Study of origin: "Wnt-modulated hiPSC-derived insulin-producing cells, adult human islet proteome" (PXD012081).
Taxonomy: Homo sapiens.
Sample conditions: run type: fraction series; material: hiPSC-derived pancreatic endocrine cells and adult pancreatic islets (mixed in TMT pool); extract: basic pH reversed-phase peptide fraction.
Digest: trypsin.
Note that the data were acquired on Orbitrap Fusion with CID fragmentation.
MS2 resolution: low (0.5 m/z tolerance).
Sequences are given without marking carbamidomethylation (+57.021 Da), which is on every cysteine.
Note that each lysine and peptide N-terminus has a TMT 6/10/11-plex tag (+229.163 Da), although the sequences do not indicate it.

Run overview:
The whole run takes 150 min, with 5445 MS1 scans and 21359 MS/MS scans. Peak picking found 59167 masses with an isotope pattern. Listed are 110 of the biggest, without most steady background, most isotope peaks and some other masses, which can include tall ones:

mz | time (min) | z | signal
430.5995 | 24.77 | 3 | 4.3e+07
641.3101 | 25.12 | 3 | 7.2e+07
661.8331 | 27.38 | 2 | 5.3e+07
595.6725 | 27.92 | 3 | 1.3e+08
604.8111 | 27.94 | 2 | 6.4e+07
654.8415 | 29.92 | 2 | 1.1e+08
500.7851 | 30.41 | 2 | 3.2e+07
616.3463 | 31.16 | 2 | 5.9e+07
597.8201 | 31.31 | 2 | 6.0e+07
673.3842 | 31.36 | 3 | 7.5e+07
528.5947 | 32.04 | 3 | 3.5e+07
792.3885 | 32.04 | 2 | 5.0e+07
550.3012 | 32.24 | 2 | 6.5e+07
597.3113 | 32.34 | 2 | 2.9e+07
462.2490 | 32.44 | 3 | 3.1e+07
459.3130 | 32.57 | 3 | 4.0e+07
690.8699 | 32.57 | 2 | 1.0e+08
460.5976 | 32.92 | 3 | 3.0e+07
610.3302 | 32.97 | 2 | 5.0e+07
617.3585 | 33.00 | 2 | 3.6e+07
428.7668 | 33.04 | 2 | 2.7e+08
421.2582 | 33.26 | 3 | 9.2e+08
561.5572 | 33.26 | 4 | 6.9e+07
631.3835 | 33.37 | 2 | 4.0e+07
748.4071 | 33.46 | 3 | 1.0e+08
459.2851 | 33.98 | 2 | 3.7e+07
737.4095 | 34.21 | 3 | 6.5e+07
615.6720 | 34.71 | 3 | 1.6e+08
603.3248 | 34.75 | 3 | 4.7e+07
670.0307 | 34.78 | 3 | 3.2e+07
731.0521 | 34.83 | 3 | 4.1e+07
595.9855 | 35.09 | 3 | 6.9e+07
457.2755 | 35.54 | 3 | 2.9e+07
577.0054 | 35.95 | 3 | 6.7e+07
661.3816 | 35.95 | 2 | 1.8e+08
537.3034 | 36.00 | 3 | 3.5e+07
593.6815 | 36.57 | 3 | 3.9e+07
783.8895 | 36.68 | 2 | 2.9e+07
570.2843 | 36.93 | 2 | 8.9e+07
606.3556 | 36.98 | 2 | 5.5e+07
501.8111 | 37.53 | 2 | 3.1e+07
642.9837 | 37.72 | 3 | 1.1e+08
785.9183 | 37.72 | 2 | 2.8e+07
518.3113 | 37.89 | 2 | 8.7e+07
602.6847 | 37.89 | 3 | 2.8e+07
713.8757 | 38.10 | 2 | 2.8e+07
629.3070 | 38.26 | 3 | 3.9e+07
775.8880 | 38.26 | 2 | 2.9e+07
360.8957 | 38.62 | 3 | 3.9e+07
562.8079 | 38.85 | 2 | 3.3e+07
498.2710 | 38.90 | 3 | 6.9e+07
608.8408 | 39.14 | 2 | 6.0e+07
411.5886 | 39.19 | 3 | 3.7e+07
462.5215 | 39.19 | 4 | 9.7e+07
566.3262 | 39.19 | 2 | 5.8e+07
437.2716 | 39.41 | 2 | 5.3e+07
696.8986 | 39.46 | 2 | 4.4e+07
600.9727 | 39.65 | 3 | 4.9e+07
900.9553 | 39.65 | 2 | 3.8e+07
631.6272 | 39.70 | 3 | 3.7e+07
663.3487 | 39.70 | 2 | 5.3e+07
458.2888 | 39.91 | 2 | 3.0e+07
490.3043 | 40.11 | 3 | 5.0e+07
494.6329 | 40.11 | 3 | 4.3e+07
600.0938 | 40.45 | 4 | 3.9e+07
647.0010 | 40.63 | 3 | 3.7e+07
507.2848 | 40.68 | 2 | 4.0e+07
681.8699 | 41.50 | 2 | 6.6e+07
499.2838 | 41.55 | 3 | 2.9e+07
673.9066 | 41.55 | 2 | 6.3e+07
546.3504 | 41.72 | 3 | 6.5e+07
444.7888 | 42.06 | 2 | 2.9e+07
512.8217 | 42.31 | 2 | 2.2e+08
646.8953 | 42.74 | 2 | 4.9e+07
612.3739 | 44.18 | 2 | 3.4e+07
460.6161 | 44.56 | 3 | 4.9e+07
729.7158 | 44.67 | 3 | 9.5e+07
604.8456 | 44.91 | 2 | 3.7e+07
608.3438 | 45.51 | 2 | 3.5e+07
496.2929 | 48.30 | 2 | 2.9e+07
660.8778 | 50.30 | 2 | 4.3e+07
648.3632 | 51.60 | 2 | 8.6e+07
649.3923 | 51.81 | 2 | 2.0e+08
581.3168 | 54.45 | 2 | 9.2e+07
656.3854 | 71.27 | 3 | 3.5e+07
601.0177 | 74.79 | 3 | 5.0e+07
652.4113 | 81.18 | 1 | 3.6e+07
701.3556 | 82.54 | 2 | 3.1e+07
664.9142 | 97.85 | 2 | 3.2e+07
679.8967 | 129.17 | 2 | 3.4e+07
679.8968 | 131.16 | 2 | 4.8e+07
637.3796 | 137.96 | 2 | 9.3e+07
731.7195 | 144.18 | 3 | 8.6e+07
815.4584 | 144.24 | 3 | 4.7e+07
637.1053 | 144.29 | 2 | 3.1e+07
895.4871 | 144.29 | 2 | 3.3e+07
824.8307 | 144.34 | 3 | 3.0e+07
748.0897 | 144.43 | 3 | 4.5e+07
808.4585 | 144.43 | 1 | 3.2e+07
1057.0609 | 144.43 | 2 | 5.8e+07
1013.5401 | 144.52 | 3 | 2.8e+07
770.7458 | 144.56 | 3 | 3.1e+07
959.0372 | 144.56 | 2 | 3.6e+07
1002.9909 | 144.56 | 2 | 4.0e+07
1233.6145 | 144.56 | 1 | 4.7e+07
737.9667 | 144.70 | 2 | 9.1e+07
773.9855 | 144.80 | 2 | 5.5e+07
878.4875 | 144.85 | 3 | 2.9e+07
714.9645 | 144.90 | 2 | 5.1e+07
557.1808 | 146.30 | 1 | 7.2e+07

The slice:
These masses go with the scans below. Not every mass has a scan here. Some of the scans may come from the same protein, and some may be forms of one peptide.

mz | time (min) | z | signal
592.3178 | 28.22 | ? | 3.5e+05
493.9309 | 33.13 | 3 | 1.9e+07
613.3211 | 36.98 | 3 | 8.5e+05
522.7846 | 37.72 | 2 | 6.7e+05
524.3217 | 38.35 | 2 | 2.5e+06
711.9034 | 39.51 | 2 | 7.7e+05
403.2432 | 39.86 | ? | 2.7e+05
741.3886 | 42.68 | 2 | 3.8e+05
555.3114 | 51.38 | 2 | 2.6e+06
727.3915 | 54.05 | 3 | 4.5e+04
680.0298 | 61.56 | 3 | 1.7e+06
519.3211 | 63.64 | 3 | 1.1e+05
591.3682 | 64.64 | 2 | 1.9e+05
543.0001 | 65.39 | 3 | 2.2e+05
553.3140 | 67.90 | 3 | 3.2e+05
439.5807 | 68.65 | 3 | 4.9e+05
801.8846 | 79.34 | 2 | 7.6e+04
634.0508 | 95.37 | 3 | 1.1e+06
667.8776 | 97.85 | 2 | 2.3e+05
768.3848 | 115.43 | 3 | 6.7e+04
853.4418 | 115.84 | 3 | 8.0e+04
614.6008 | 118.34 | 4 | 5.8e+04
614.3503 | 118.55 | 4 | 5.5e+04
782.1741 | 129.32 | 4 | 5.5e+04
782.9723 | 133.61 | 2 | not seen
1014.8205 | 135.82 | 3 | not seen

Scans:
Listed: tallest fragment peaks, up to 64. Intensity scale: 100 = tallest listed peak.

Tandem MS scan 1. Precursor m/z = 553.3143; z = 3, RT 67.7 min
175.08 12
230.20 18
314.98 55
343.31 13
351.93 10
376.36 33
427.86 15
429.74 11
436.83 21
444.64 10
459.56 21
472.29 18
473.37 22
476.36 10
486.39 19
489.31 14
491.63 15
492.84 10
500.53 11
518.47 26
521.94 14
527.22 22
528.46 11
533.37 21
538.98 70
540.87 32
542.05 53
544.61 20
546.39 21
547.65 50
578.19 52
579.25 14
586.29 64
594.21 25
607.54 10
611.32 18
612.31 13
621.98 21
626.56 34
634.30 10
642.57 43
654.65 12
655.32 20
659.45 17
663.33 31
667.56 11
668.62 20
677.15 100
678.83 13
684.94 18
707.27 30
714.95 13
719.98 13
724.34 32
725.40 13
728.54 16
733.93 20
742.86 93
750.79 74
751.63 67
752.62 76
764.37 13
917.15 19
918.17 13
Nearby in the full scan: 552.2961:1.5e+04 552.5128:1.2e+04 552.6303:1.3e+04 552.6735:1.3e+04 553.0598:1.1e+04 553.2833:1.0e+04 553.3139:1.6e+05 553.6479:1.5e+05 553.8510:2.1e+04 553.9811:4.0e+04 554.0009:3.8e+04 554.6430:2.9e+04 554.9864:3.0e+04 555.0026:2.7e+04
ID: IERLPLEGNTMR [confident]
From: Nidogen-1 (NID1, P14543)
Explained peaks:
  175.08 y1
  314.98 b3^2
  343.31 b1
  459.56 y8^2
  472.29 b2
  476.36 b6^2
  540.87 b7^2
  547.65 p-18^3
  578.19 y5
  579.25 y5+i
  594.21 y10^2
  611.32 b3-17
  626.56 b9^2
  677.15 b10^2
  707.27 y6
  742.86 b11^2

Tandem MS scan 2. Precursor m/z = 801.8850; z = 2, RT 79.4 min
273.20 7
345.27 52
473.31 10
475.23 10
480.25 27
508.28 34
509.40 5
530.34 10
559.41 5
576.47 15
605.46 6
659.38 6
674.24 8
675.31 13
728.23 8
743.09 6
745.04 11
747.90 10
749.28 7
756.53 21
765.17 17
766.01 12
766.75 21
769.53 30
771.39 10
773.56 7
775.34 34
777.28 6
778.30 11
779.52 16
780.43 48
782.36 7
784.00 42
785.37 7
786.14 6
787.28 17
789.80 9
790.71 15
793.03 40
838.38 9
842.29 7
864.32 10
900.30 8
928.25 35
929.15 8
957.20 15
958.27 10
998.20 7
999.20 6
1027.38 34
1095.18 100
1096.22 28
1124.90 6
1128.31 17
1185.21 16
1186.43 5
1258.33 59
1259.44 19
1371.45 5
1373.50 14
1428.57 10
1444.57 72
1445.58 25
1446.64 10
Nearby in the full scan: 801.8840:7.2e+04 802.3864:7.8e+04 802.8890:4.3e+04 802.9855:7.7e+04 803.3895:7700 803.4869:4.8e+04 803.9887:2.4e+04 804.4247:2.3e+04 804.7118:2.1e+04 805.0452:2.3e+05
ID: DYPCYVTGWGR [confident]
From: Chymotrypsin-C (CTRC, Q99895)
Explained peaks:
  345.27 b1
  475.23 y4
  480.25 a2
  508.28 b2
  509.40 b2+i
  675.31 y6
  765.17 b4
  793.03 p-18^2
  838.38 y7
  900.30 a5
  928.25 b5
  929.15 b5+i
  998.20 y8
  999.20 y8+i
  1027.38 b6
  1095.18 y9
  1096.22 y9+i
  1128.31 b7
  1185.21 b8
  1258.33 y10
  1259.44 y10+i
  1371.45 b9
  1428.57 b10

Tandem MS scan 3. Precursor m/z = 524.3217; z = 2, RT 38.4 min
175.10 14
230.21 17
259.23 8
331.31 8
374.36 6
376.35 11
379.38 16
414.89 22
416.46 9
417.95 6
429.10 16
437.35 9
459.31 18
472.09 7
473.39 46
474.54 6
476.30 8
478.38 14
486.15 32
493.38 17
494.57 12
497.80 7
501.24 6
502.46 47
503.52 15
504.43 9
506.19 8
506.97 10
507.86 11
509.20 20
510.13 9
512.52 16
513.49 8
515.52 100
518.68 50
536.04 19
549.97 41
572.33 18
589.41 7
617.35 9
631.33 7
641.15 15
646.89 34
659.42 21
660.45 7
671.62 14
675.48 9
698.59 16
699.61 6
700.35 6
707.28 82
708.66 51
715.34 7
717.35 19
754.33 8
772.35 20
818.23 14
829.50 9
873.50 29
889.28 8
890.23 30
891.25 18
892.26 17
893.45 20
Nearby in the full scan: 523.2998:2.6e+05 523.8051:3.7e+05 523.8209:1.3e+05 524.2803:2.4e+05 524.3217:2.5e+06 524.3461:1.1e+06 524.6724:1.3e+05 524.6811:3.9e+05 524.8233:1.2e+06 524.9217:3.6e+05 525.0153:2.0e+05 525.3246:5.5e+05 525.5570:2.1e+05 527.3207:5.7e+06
ID: TGAISLTR [confident]
From: Cadherin-17 (CDH17, Q12864)
Explained peaks:
  175.10 y1
  331.31 b1
  459.31 b3
  476.30 y4
  515.52 p-18^2
  572.33 b4
  589.41 y5
  631.33 a5
  659.42 b5
  700.35 y7-17
  717.35 y7
  772.35 b6
  873.50 b7

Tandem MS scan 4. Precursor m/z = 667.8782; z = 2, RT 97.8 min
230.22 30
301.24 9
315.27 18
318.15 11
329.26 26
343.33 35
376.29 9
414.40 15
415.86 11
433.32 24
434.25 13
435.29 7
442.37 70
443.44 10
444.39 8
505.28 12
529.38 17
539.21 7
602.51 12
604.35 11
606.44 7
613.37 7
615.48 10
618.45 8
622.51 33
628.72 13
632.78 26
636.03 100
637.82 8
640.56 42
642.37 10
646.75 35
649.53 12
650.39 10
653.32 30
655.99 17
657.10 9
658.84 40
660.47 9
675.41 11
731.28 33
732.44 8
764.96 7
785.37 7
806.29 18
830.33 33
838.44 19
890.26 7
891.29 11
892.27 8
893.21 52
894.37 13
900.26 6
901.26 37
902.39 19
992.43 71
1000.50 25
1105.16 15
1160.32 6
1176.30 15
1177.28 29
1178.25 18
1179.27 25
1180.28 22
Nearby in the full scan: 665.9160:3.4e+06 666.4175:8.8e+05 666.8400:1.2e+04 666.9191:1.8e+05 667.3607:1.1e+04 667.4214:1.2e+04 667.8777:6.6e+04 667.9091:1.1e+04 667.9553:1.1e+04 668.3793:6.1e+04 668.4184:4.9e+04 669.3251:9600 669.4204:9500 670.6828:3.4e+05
ID: LVSMAVAVCR [confident]
From: Integrator complex subunit 15 (INTS15, Q96N11)
Explained peaks:
  315.27 a1
  343.33 b1
  414.40 a2
  442.37 b2
  443.44 b2+i
  505.28 y4
  529.38 b3
  604.35 y5
  642.37 b4-18
  658.84 p-18^2
  660.47 b4
  675.41 y6
  731.28 b5
  732.44 b5+i
  806.29 y7
  830.33 b6
  893.21 y8
  894.37 y8+i
  901.26 b7
  902.39 b7+i
  992.43 y9
  1000.50 b8
  1160.32 b9

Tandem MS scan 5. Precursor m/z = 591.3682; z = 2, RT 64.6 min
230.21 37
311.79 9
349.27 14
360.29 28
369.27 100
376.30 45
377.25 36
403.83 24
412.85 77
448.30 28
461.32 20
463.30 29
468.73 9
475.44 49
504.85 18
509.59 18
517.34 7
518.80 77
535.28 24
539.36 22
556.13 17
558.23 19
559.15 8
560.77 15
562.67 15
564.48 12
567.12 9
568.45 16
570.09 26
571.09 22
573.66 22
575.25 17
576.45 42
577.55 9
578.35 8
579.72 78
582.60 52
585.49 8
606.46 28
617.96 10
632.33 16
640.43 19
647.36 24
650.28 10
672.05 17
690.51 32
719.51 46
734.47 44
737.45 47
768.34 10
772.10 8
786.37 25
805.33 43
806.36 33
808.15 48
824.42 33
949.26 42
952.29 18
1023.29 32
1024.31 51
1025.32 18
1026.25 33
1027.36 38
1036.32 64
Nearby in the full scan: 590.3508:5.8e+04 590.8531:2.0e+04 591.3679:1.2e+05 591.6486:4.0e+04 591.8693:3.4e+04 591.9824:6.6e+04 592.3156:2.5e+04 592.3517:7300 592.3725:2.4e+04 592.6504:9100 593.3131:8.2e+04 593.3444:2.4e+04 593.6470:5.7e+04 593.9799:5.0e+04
ID: FASALSK [confident]
From: 6-phosphofructo-2-kinase/fructose-2,6-bisphosphatase 3 (PFKFB3, Q16875)
Explained peaks:
  349.27 a1
  376.30 y1
  448.30 b2
  463.30 y2
  517.34 b3-18
  535.28 b3
  576.45 y3
  577.55 y3+i
  582.60 p-18^2
  606.46 b4
  647.36 y4
  719.51 b5
  734.47 y5
  805.33 y6

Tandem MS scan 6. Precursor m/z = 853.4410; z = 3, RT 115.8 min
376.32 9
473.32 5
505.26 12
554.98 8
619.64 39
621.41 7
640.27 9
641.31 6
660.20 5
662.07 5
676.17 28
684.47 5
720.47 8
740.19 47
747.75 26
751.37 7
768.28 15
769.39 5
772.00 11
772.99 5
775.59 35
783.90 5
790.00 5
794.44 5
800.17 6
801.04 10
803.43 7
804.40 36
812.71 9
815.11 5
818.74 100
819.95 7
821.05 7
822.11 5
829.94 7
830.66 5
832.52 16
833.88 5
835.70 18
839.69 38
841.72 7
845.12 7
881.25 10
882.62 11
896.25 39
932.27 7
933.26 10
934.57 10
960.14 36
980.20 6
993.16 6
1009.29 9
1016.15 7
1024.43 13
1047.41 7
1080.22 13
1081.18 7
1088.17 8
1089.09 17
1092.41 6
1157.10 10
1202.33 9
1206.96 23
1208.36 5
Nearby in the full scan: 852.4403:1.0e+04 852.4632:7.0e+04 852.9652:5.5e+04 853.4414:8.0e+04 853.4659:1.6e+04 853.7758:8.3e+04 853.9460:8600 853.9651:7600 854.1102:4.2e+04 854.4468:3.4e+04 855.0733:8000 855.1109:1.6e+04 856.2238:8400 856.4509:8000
ID: LHEEEIQELQAQIQEQHVQ [confident]
From: Vimentin (VIM, P08670)
Explained peaks:
  505.26 y8^2
  554.98 b7^2
  619.64 b8^2
  640.27 y5
  676.17 b9^2
  740.19 b10^2
  768.28 y6
  769.39 y6+i
  775.59 b11^2
  790.00 y13^2
  839.69 b12^2
  881.25 y7
  896.25 b13^2
  960.14 b14^2
  1009.29 y8
  1024.43 b15^2
  1080.22 y9 or b16-17^2
  1157.10 b17^2
  1206.96 b18^2
  1208.36 y10

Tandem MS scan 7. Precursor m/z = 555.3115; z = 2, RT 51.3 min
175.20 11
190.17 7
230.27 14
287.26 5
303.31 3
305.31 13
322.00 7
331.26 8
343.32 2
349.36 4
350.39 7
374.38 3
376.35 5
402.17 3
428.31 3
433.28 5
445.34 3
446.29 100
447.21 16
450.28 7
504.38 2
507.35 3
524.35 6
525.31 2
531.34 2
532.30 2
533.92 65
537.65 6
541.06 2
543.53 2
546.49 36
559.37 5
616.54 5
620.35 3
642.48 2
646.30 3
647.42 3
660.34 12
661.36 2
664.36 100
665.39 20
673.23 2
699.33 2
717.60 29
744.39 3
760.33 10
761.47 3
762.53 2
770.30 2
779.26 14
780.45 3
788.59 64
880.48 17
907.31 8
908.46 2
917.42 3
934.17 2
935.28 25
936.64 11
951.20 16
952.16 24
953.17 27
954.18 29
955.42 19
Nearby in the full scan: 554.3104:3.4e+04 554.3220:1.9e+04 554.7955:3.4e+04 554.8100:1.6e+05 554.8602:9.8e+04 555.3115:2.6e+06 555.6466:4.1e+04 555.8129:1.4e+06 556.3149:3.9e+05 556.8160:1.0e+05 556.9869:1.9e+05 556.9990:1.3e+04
ID: TDLTGAFR [confident]
From: Aromatic-L-amino-acid decarboxylase (DDC, P20711)
Explained peaks:
  175.20 y1
  303.31 a1
  305.31 y2-17
  331.26 b1
  428.31 b2-18
  433.28 y4-17
  446.29 b2
  447.21 b2+i
  450.28 y4
  531.34 a3
  546.49 p-18^2
  559.37 b3
  642.48 b4-18
  647.42 y6-17
  660.34 b4
  661.36 b4+i
  664.36 y6
  665.39 y6+i
  699.33 b5-18
  717.60 b5
  779.26 y7
  780.45 y7+i
  788.59 b6
  917.42 b7-18

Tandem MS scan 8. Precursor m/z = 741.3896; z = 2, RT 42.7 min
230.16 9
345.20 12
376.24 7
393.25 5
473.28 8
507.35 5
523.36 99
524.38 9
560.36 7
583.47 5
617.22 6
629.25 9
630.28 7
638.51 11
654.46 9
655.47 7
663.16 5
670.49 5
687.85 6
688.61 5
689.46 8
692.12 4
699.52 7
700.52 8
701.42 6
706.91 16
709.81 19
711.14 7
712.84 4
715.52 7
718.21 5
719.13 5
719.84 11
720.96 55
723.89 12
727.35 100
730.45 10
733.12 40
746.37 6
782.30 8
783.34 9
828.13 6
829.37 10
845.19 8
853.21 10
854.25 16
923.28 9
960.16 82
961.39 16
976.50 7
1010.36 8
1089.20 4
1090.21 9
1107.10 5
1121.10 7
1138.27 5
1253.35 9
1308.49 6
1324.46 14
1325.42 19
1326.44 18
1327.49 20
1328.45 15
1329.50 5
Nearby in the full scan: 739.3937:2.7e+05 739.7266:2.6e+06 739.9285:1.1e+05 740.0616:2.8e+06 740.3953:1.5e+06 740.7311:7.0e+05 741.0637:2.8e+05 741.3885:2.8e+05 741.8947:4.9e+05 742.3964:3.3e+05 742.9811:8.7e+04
ID: YNFQAPATNAR [probable]
From: Contactin-associated protein-like 2 (CNTNAP2, Q9UHC6)
Explained peaks:
  393.25 b1
  507.35 b2
  629.25 y6
  654.46 b3
  700.52 y7
  782.30 b4
  853.21 b5

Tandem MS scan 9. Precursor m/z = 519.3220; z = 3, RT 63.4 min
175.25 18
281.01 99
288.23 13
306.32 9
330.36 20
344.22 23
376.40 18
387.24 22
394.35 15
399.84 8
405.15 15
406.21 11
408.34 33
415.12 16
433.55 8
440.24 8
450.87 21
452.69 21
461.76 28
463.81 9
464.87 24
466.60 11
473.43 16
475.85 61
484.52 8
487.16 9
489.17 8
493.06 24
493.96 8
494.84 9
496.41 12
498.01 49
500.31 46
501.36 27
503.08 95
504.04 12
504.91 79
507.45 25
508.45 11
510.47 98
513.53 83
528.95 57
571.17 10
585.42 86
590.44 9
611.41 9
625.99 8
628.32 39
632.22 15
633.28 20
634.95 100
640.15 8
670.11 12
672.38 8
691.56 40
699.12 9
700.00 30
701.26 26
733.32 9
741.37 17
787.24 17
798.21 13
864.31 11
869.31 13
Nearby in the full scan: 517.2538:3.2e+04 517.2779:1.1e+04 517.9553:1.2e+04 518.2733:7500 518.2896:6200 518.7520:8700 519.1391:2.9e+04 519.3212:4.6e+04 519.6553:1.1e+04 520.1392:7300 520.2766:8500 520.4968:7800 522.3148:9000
ID: RATEQLQIVLR [confident]
From: Importin-4 (IPO4, Q8TEX9)
Explained peaks:
  175.25 y1
  288.23 y2
  344.22 b4^2
  387.24 y3
  408.34 b5^2
  440.24 b2-17
  464.87 b6^2
  500.31 y4
  513.53 p-18^3
  528.95 b7^2
  585.42 b8^2
  625.99 b9-18^2
  628.32 y5
  634.95 b9^2
  691.56 b10^2
  741.37 y6

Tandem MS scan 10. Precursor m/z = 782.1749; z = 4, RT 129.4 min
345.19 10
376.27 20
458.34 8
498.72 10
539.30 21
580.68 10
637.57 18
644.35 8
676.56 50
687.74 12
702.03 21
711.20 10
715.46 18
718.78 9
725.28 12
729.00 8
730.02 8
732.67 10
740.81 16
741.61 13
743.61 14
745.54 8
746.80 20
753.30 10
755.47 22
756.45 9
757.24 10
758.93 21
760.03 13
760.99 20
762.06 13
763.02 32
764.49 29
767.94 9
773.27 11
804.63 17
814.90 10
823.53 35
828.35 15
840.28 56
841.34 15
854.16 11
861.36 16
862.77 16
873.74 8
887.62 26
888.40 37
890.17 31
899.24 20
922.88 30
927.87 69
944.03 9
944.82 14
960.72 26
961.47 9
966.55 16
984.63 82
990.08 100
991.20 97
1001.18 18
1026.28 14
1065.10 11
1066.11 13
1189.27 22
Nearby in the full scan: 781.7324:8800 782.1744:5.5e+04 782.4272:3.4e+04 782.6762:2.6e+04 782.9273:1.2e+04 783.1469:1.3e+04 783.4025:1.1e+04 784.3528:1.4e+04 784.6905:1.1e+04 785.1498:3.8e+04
ID: DLWASKNENEEILERPAQLANAR [confident]
From: LIM domain and actin-binding protein 1 (LIMA1, Q9UHB6)
Explained peaks:
  345.19 b1
  458.34 b2
  637.57 b7^2
  644.35 b3
  676.56 y12^2
  702.03 b8^2
  715.46 b4
  740.81 y13^2
  743.61 y7
  758.93 b9^2
  763.02 b15^3
  823.53 b10^2
  828.35 y20^3
  840.28 y8
  841.34 y8+i
  862.77 y15^2
  888.40 b11^2
  890.17 y21^3
  922.88 b20^3
  927.87 y22^3
  944.82 b12^2
  1001.18 b13^2

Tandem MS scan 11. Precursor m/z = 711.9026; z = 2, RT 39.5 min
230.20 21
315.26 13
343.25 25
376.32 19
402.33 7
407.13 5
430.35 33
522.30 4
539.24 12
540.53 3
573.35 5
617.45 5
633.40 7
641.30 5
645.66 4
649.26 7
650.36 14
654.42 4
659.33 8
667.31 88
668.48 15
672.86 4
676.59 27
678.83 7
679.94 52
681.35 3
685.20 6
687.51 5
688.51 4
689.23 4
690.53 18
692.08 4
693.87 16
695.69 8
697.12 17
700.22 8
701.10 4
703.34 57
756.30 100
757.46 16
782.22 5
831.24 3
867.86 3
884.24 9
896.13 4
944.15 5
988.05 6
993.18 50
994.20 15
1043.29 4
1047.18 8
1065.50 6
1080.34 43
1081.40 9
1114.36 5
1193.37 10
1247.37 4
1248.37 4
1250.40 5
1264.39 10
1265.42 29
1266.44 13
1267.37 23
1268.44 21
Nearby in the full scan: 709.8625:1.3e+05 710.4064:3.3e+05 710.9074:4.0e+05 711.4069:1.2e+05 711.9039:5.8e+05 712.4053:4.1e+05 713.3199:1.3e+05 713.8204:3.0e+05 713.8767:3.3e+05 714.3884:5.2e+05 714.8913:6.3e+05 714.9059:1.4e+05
ID: LSPNDQYK [confident]
From: NADH dehydrogenase [ubiquinone] 1 alpha subcomplex subunit 4-like 2 (NDUFA4L2, Q9NRX3)
Explained peaks:
  315.26 a1
  343.25 b1
  376.32 y1
  402.33 a2
  430.35 b2
  522.30 y2-17
  539.24 y2
  641.30 b4
  649.26 y3-18
  650.36 y3-17
  667.31 y3
  668.48 y3+i
  756.30 b5
  757.46 b5+i
  782.22 y4
  884.24 b6
  993.18 y6
  994.20 y6+i
  1080.34 y7
  1081.40 y7+i

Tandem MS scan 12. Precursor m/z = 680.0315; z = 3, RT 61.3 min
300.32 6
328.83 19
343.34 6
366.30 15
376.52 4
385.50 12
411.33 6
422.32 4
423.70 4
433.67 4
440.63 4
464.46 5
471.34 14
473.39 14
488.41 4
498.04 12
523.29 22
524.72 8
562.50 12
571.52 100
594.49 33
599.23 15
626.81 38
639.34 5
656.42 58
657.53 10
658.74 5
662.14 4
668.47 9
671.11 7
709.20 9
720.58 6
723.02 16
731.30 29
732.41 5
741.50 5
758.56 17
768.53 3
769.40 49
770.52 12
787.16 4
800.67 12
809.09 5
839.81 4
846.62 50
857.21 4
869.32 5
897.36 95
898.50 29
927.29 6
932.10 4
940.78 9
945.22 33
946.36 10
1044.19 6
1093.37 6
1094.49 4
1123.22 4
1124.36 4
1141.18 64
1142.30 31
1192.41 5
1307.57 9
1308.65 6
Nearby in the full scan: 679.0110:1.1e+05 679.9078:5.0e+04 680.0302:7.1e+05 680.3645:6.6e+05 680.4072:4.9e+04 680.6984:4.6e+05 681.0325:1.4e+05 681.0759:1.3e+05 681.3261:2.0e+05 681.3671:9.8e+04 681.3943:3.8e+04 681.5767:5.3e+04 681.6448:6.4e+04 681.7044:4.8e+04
ID: LQQGLQPVVDHATCSR [confident]
From: Chymotrypsin-C (CTRC, Q99895)
Explained peaks:
  328.83 b4^2
  343.34 b1
  366.30 y6^2
  385.50 b5^2
  422.32 y3
  471.34 b2
  473.39 y8^2
  498.04 b7^2
  523.29 y4
  562.50 y10-18^2
  571.52 y10^2
  594.49 y5
  599.23 b3
  639.34 b4-17
  656.42 b4
  657.53 b4+i
  720.58 y13^2
  723.02 b11^2
  731.30 y6
  732.41 y6+i
  741.50 a5
  758.56 b12^2
  769.40 b5
  770.52 b5+i
  809.09 b13^2
  846.62 y7
  897.36 b6
  898.50 b6+i
  945.22 y8
  946.36 y8+i
  1307.57 b10
  1308.65 b10+i

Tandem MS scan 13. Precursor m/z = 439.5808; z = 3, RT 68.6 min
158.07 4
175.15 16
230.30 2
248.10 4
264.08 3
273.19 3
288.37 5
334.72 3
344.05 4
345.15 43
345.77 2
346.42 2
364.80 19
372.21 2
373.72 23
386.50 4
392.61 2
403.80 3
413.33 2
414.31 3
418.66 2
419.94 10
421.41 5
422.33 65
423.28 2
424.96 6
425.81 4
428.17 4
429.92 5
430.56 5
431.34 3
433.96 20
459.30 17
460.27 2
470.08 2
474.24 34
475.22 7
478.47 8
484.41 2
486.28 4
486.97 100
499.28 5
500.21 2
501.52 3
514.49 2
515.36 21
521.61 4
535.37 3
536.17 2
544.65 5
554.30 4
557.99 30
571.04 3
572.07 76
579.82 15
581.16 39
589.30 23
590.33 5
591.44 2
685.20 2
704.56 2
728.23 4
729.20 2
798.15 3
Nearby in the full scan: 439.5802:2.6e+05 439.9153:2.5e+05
ID: N(+0.98)NLRDWLR [likely]; or NN(+0.98)LRDWLR [unlikely]
Same sequence; the site is what is uncertain.
From: Large ribosomal subunit protein eL22 (RPL22, P35268) (or a close relative)
Explained peaks under the best match:
  158.07 y1-17
  175.15 y1
  345.15 b1
  364.80 b4^2
  422.33 b5^2
  429.92 y6^2
  433.96 p-18^3
  459.30 b2
  460.27 b2+i
  474.24 y3
  475.22 y3+i
  486.97 y7^2
  515.36 b6^2
  554.30 b3-18
  572.07 b7^2
  589.30 y4
  590.33 y4+i

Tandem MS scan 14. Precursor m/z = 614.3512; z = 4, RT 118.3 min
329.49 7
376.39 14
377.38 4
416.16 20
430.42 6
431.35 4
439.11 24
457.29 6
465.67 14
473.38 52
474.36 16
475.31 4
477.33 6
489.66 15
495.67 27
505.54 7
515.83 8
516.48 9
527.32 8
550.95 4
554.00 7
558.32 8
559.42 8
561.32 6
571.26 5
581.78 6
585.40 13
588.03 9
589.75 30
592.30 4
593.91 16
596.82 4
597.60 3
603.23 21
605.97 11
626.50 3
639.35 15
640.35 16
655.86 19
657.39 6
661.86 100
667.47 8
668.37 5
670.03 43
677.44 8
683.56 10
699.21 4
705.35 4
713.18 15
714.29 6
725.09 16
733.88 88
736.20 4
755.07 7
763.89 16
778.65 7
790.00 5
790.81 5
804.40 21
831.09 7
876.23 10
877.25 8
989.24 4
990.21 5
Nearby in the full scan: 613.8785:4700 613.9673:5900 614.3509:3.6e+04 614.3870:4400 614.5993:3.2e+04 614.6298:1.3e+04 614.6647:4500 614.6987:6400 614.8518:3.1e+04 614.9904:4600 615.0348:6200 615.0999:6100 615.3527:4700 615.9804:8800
ID: NSPGQYIQCFTVKPK [confident]
From: Dedicator of cytokinesis protein 1 (DOCK1, Q14185)
Explained peaks:
  376.39 y1
  377.38 y1+i
  416.16 y3^2
  465.67 y4^2
  473.38 y2
  474.36 y2+i
  489.66 y8^3
  495.67 b7^2
  559.42 b8^2
  585.40 b4
  589.75 y6^2
  639.35 b9^2
  713.18 b10^2 or b5
  733.88 y8^2
  790.00 y9^2

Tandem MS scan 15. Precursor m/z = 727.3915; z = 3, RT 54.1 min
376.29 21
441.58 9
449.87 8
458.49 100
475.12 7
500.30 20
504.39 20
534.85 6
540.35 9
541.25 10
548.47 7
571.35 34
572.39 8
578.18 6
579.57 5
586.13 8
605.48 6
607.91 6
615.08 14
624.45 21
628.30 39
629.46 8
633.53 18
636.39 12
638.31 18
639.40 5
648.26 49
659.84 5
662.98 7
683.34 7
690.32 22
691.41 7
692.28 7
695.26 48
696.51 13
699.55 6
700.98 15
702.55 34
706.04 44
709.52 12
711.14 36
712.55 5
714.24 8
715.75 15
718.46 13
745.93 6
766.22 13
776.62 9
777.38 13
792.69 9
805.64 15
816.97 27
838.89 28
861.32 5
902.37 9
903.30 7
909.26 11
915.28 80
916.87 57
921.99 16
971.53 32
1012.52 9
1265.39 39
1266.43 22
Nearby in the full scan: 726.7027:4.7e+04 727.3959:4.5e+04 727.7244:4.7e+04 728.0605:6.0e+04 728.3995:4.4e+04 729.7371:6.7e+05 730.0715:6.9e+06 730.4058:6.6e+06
ID: GGGVAGPPSGGGGQPQWQK [confident]
From: SH2B adapter protein 1 (SH2B1, Q9NRF2)
Explained peaks:
  376.29 y1
  458.49 y5^2
  500.30 b4
  504.39 y2
  541.25 b12^2
  571.35 b5
  572.39 b5+i
  579.57 y8^2
  607.91 y9^2
  624.45 b14-18^2
  628.30 b6
  629.46 b6+i
  633.53 b14^2
  636.39 y10^2
  690.32 y3
  691.41 y3+i
  745.93 b16^2
  777.38 y13^2
  805.64 y14^2
  838.89 b17^2
  915.28 y5
  1265.39 b14
  1266.43 b14+i

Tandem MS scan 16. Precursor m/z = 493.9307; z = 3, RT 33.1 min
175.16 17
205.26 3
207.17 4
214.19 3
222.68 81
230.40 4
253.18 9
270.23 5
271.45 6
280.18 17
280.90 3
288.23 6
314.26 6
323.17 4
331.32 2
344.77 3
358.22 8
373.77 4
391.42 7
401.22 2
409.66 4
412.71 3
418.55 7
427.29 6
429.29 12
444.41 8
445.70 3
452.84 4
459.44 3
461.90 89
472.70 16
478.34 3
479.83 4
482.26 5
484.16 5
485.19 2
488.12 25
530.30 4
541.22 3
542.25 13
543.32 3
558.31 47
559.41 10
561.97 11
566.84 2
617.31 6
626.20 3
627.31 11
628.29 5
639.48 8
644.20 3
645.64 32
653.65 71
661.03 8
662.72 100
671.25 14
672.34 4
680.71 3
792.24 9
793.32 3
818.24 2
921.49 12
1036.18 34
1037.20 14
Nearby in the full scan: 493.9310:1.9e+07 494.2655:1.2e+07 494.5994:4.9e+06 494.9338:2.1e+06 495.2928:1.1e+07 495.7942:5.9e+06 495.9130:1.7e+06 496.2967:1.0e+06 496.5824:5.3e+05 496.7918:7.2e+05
ID: QAESFEDLRR [confident]
From: THO complex subunit 2 (THOC2, Q8NI27)
Explained peaks:
  175.16 y1
  222.68 y3^2
  314.26 y2-17
  331.32 y2
  344.77 y5^2
  358.22 b1
  401.22 a2
  427.29 y3-17
  429.29 b2
  444.41 y3
  461.90 y7^2
  488.12 p-18^3
  530.30 a3
  542.25 y4-17
  543.32 y4-17+i
  558.31 b3
  559.41 y4
  561.97 y9^2
  627.31 b4-18
  653.65 b9^2
  921.49 b6

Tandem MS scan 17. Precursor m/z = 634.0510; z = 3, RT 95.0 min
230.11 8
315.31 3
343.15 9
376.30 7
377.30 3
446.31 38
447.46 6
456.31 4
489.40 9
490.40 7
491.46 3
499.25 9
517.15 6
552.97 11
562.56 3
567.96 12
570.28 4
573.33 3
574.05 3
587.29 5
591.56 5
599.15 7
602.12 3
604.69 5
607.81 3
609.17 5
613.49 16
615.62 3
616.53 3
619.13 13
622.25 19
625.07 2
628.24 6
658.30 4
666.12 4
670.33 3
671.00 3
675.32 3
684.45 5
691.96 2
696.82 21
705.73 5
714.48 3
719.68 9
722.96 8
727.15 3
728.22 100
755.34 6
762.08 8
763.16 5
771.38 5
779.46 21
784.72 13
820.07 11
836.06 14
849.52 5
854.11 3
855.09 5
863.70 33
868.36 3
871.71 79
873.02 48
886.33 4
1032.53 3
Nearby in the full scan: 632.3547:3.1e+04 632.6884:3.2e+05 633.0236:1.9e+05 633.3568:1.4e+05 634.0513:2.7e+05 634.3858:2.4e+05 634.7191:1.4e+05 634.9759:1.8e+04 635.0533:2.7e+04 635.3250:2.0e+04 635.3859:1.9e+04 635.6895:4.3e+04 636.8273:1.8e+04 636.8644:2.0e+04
ID: LINNAIKNDLASR [confident]
From: AP-2 complex subunit alpha-1 (AP2A1, O95782) (or a close relative)
Explained peaks:
  343.15 b1
  446.31 y4
  447.46 y4+i
  456.31 b2
  570.28 b3
  573.33 y8^2
  613.49 b7^2
  675.32 y6
  684.45 b4
  722.96 y11^2
  728.22 b9^2
  755.34 b5
  779.46 y12^2
  784.72 b10^2
  820.07 b11^2
  863.70 b12^2
  1032.53 y7

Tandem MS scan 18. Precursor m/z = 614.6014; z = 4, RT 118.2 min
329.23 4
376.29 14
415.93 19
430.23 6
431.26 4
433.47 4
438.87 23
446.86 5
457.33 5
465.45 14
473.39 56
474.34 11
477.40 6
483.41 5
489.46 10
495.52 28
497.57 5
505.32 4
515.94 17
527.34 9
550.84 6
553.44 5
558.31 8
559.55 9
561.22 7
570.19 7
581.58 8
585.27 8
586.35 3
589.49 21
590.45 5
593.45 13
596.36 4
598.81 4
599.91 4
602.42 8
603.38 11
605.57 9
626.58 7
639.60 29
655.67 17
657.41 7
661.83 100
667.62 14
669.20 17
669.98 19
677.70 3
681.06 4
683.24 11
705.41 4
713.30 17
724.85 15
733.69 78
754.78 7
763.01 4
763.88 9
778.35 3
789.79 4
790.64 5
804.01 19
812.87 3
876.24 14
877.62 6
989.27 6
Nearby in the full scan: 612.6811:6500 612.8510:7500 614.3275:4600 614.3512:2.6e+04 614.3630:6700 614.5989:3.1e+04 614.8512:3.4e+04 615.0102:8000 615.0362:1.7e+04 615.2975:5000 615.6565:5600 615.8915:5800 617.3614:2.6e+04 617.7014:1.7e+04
ID: NSPGQYIQCFTVKPK with an M+1 precursor [confident]
From: Dedicator of cytokinesis protein 1 (DOCK1, Q14185)
Explained peaks:
  376.29 y1
  415.93 y3^2
  465.45 y4^2
  473.39 y2
  474.34 y2+i
  489.46 y8^3
  495.52 b7^2
  515.94 y5^2
  527.34 y9^3
  559.55 b8^2
  585.27 b4
  586.35 b4+i
  589.49 y6^2
  639.60 b9^2
  713.30 b5
  733.69 y8^2
  804.01 b12-18^2
  876.24 b6

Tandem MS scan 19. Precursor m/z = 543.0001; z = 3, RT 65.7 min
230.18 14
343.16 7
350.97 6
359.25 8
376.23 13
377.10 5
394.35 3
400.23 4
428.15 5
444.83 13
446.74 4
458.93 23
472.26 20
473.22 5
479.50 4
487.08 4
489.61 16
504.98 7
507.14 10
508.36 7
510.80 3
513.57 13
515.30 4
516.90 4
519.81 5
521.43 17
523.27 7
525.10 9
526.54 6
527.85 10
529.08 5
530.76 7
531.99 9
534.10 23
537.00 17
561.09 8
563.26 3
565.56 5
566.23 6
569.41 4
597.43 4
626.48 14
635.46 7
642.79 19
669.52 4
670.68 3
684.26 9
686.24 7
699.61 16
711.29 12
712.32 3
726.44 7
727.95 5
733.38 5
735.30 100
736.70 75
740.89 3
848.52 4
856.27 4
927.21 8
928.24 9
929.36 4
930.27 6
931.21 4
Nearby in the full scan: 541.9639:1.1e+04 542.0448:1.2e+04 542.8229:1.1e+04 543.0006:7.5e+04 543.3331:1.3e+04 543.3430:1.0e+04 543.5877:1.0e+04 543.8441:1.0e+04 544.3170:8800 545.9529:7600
ID: LKSEGFMK [confident]
From: Kinase D-interacting substrate of 220 kDa (KIDINS220, Q9ULH0)
Explained peaks:
  343.16 b1
  376.23 y1
  377.10 y1+i
  458.93 b4^2
  507.14 y2
  537.00 p-18^3
  561.09 b6^2
  626.48 b7^2
  642.79 y7^2
  711.29 y4
  712.32 y4+i

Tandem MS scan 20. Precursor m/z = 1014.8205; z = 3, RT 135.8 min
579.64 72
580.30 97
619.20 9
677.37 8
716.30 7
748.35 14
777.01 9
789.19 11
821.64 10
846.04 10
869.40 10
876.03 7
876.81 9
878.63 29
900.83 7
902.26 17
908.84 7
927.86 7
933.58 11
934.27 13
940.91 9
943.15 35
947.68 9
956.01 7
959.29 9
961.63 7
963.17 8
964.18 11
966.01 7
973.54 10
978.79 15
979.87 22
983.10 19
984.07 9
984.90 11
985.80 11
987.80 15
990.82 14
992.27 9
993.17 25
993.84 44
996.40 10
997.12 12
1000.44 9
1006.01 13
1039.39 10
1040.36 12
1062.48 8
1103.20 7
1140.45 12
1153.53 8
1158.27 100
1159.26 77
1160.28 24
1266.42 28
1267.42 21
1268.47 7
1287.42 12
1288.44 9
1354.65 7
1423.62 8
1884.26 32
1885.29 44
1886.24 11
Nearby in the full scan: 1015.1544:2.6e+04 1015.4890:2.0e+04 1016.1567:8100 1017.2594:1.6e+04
ID: LSETESYNLSCELEPPSESASNTLR [probable]
From: Ral guanine nucleotide dissociation stimulator (RALGDS, Q12967)
Explained peaks:
  579.64 y11^2
  677.37 b10^2
  748.35 y7
  789.19 b5
  821.64 b12^2
  869.40 b13-18^2
  878.63 b13^2
  943.15 b14^2
  964.18 y9
  993.84 y18-17^2 or y18-18^2
  1039.39 b7
  1040.36 b16^2
  1140.45 y11-18
  1153.53 b8
  1158.27 y11
  1159.26 y11+i
  1266.42 b9
  1267.42 b9+i
  1287.42 y12
  1288.44 y12+i

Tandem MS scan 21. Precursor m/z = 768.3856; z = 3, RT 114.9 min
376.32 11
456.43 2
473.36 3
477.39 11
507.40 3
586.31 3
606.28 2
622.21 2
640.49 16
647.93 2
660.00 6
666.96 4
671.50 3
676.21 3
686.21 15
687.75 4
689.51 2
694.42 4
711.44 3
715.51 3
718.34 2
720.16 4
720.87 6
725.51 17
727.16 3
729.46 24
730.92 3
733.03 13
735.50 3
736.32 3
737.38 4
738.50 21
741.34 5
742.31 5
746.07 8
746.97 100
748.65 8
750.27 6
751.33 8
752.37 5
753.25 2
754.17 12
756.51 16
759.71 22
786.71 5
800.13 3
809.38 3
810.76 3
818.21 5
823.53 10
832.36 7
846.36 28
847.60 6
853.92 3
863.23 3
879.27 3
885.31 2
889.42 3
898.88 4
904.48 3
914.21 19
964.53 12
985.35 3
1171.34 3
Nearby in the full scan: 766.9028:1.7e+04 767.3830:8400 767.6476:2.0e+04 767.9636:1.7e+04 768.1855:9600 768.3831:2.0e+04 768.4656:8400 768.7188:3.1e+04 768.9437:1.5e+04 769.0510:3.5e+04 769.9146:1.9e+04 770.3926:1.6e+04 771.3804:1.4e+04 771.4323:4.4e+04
ID: LLTECPPMM(+15.99)DTEYTK [probable]; or LLTECPPM(+15.99)MDTEYTK [unlikely]
Same sequence; the site is what is uncertain.
From: Exportin-2 (CSE1L, P55060)
Explained peaks under the best match:
  376.32 y1
  456.43 b2
  477.39 y2
  640.49 y3
  729.46 y10^2
  751.33 y4-18
  752.37 y4-18+i
  809.38 y11^2
  823.53 b12-18^2
  846.36 b5
  914.21 b13^2
  964.53 b14^2

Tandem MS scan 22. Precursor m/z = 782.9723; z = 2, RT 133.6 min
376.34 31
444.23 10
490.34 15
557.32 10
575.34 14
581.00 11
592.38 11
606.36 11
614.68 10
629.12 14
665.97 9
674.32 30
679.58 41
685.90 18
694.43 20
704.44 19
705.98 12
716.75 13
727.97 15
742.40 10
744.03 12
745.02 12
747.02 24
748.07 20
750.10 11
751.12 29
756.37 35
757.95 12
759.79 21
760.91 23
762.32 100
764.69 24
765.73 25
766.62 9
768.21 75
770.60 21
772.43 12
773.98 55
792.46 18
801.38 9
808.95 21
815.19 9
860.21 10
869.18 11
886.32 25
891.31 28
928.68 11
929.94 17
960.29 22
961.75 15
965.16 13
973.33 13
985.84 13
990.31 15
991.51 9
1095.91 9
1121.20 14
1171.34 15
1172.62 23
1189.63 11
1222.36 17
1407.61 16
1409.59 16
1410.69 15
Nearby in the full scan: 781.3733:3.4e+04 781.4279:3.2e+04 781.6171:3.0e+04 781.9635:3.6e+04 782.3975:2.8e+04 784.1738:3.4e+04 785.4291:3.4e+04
ID: LTMVVLSSEK [confident]
From: THO complex subunit 2 (THOC2, Q8NI27)
Explained peaks:
  376.34 y1
  444.23 b2
  557.32 b3-18
  575.34 b3
  592.38 y3
  674.32 b4
  679.58 y4
  773.98 p-18^2
  792.46 y5
  886.32 b6
  891.31 y6
  1189.63 b9

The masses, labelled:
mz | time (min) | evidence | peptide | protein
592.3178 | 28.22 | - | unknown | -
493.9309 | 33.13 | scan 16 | QAESFEDLRR | THOC2
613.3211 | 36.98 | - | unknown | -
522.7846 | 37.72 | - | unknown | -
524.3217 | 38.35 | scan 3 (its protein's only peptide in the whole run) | TGAISLTR | CDH17 (rests on one peptide)
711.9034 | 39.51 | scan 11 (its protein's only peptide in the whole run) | LSPNDQYK | NDUFA4L2 (rests on one peptide)
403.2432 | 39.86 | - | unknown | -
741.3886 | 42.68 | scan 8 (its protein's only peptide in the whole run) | YNFQAPATNAR | CNTNAP2 (rests on one peptide)
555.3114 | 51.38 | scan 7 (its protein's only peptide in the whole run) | TDLTGAFR | DDC (rests on one peptide)
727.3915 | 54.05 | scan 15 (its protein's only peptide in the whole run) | GGGVAGPPSGGGGQPQWQK | SH2B1 (rests on one peptide)
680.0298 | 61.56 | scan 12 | LQQGLQPVVDHATCSR | CTRC
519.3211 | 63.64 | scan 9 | RATEQLQIVLR | IPO4
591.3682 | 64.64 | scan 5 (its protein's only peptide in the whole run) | FASALSK | PFKFB3 (rests on one peptide)
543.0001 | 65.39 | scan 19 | LKSEGFMK | KIDINS220
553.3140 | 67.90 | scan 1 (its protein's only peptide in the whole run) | IERLPLEGNTMR | NID1 (rests on one peptide)
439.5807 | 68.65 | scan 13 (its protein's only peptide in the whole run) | N(+0.98)NLRDWLR (site uncertain) | RPL22 (or a close relative) (rests on one peptide)
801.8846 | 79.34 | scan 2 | DYPCYVTGWGR | CTRC
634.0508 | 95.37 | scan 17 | LINNAIKNDLASR | AP2A1 (or a close relative)
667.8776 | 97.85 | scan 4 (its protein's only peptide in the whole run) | LVSMAVAVCR | INTS15 (rests on one peptide)
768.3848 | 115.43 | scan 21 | LLTECPPMM(+15.99)DTEYTK (site uncertain) | CSE1L
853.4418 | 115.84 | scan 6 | LHEEEIQELQAQIQEQHVQ | VIM
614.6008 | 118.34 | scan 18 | NSPGQYIQCFTVKPK with an M+1 precursor | DOCK1
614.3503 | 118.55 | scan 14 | NSPGQYIQCFTVKPK | DOCK1
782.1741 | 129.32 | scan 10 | DLWASKNENEEILERPAQLANAR | LIMA1
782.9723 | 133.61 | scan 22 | LTMVVLSSEK | THOC2
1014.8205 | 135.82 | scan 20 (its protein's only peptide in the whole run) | LSETESYNLSCELEPPSESASNTLR | RALGDS (rests on one peptide)

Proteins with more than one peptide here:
- Scans 2 and 12: 2 peptides of Chymotrypsin-C (CTRC, Q99895). These scans cover residues 152-162 and 173-188 of its 268 residues.
- Scans 16 and 22: 2 peptides of THO complex subunit 2 (THOC2, Q8NI27). These scans cover residues 313-322 and 420-429 of its 1593 residues.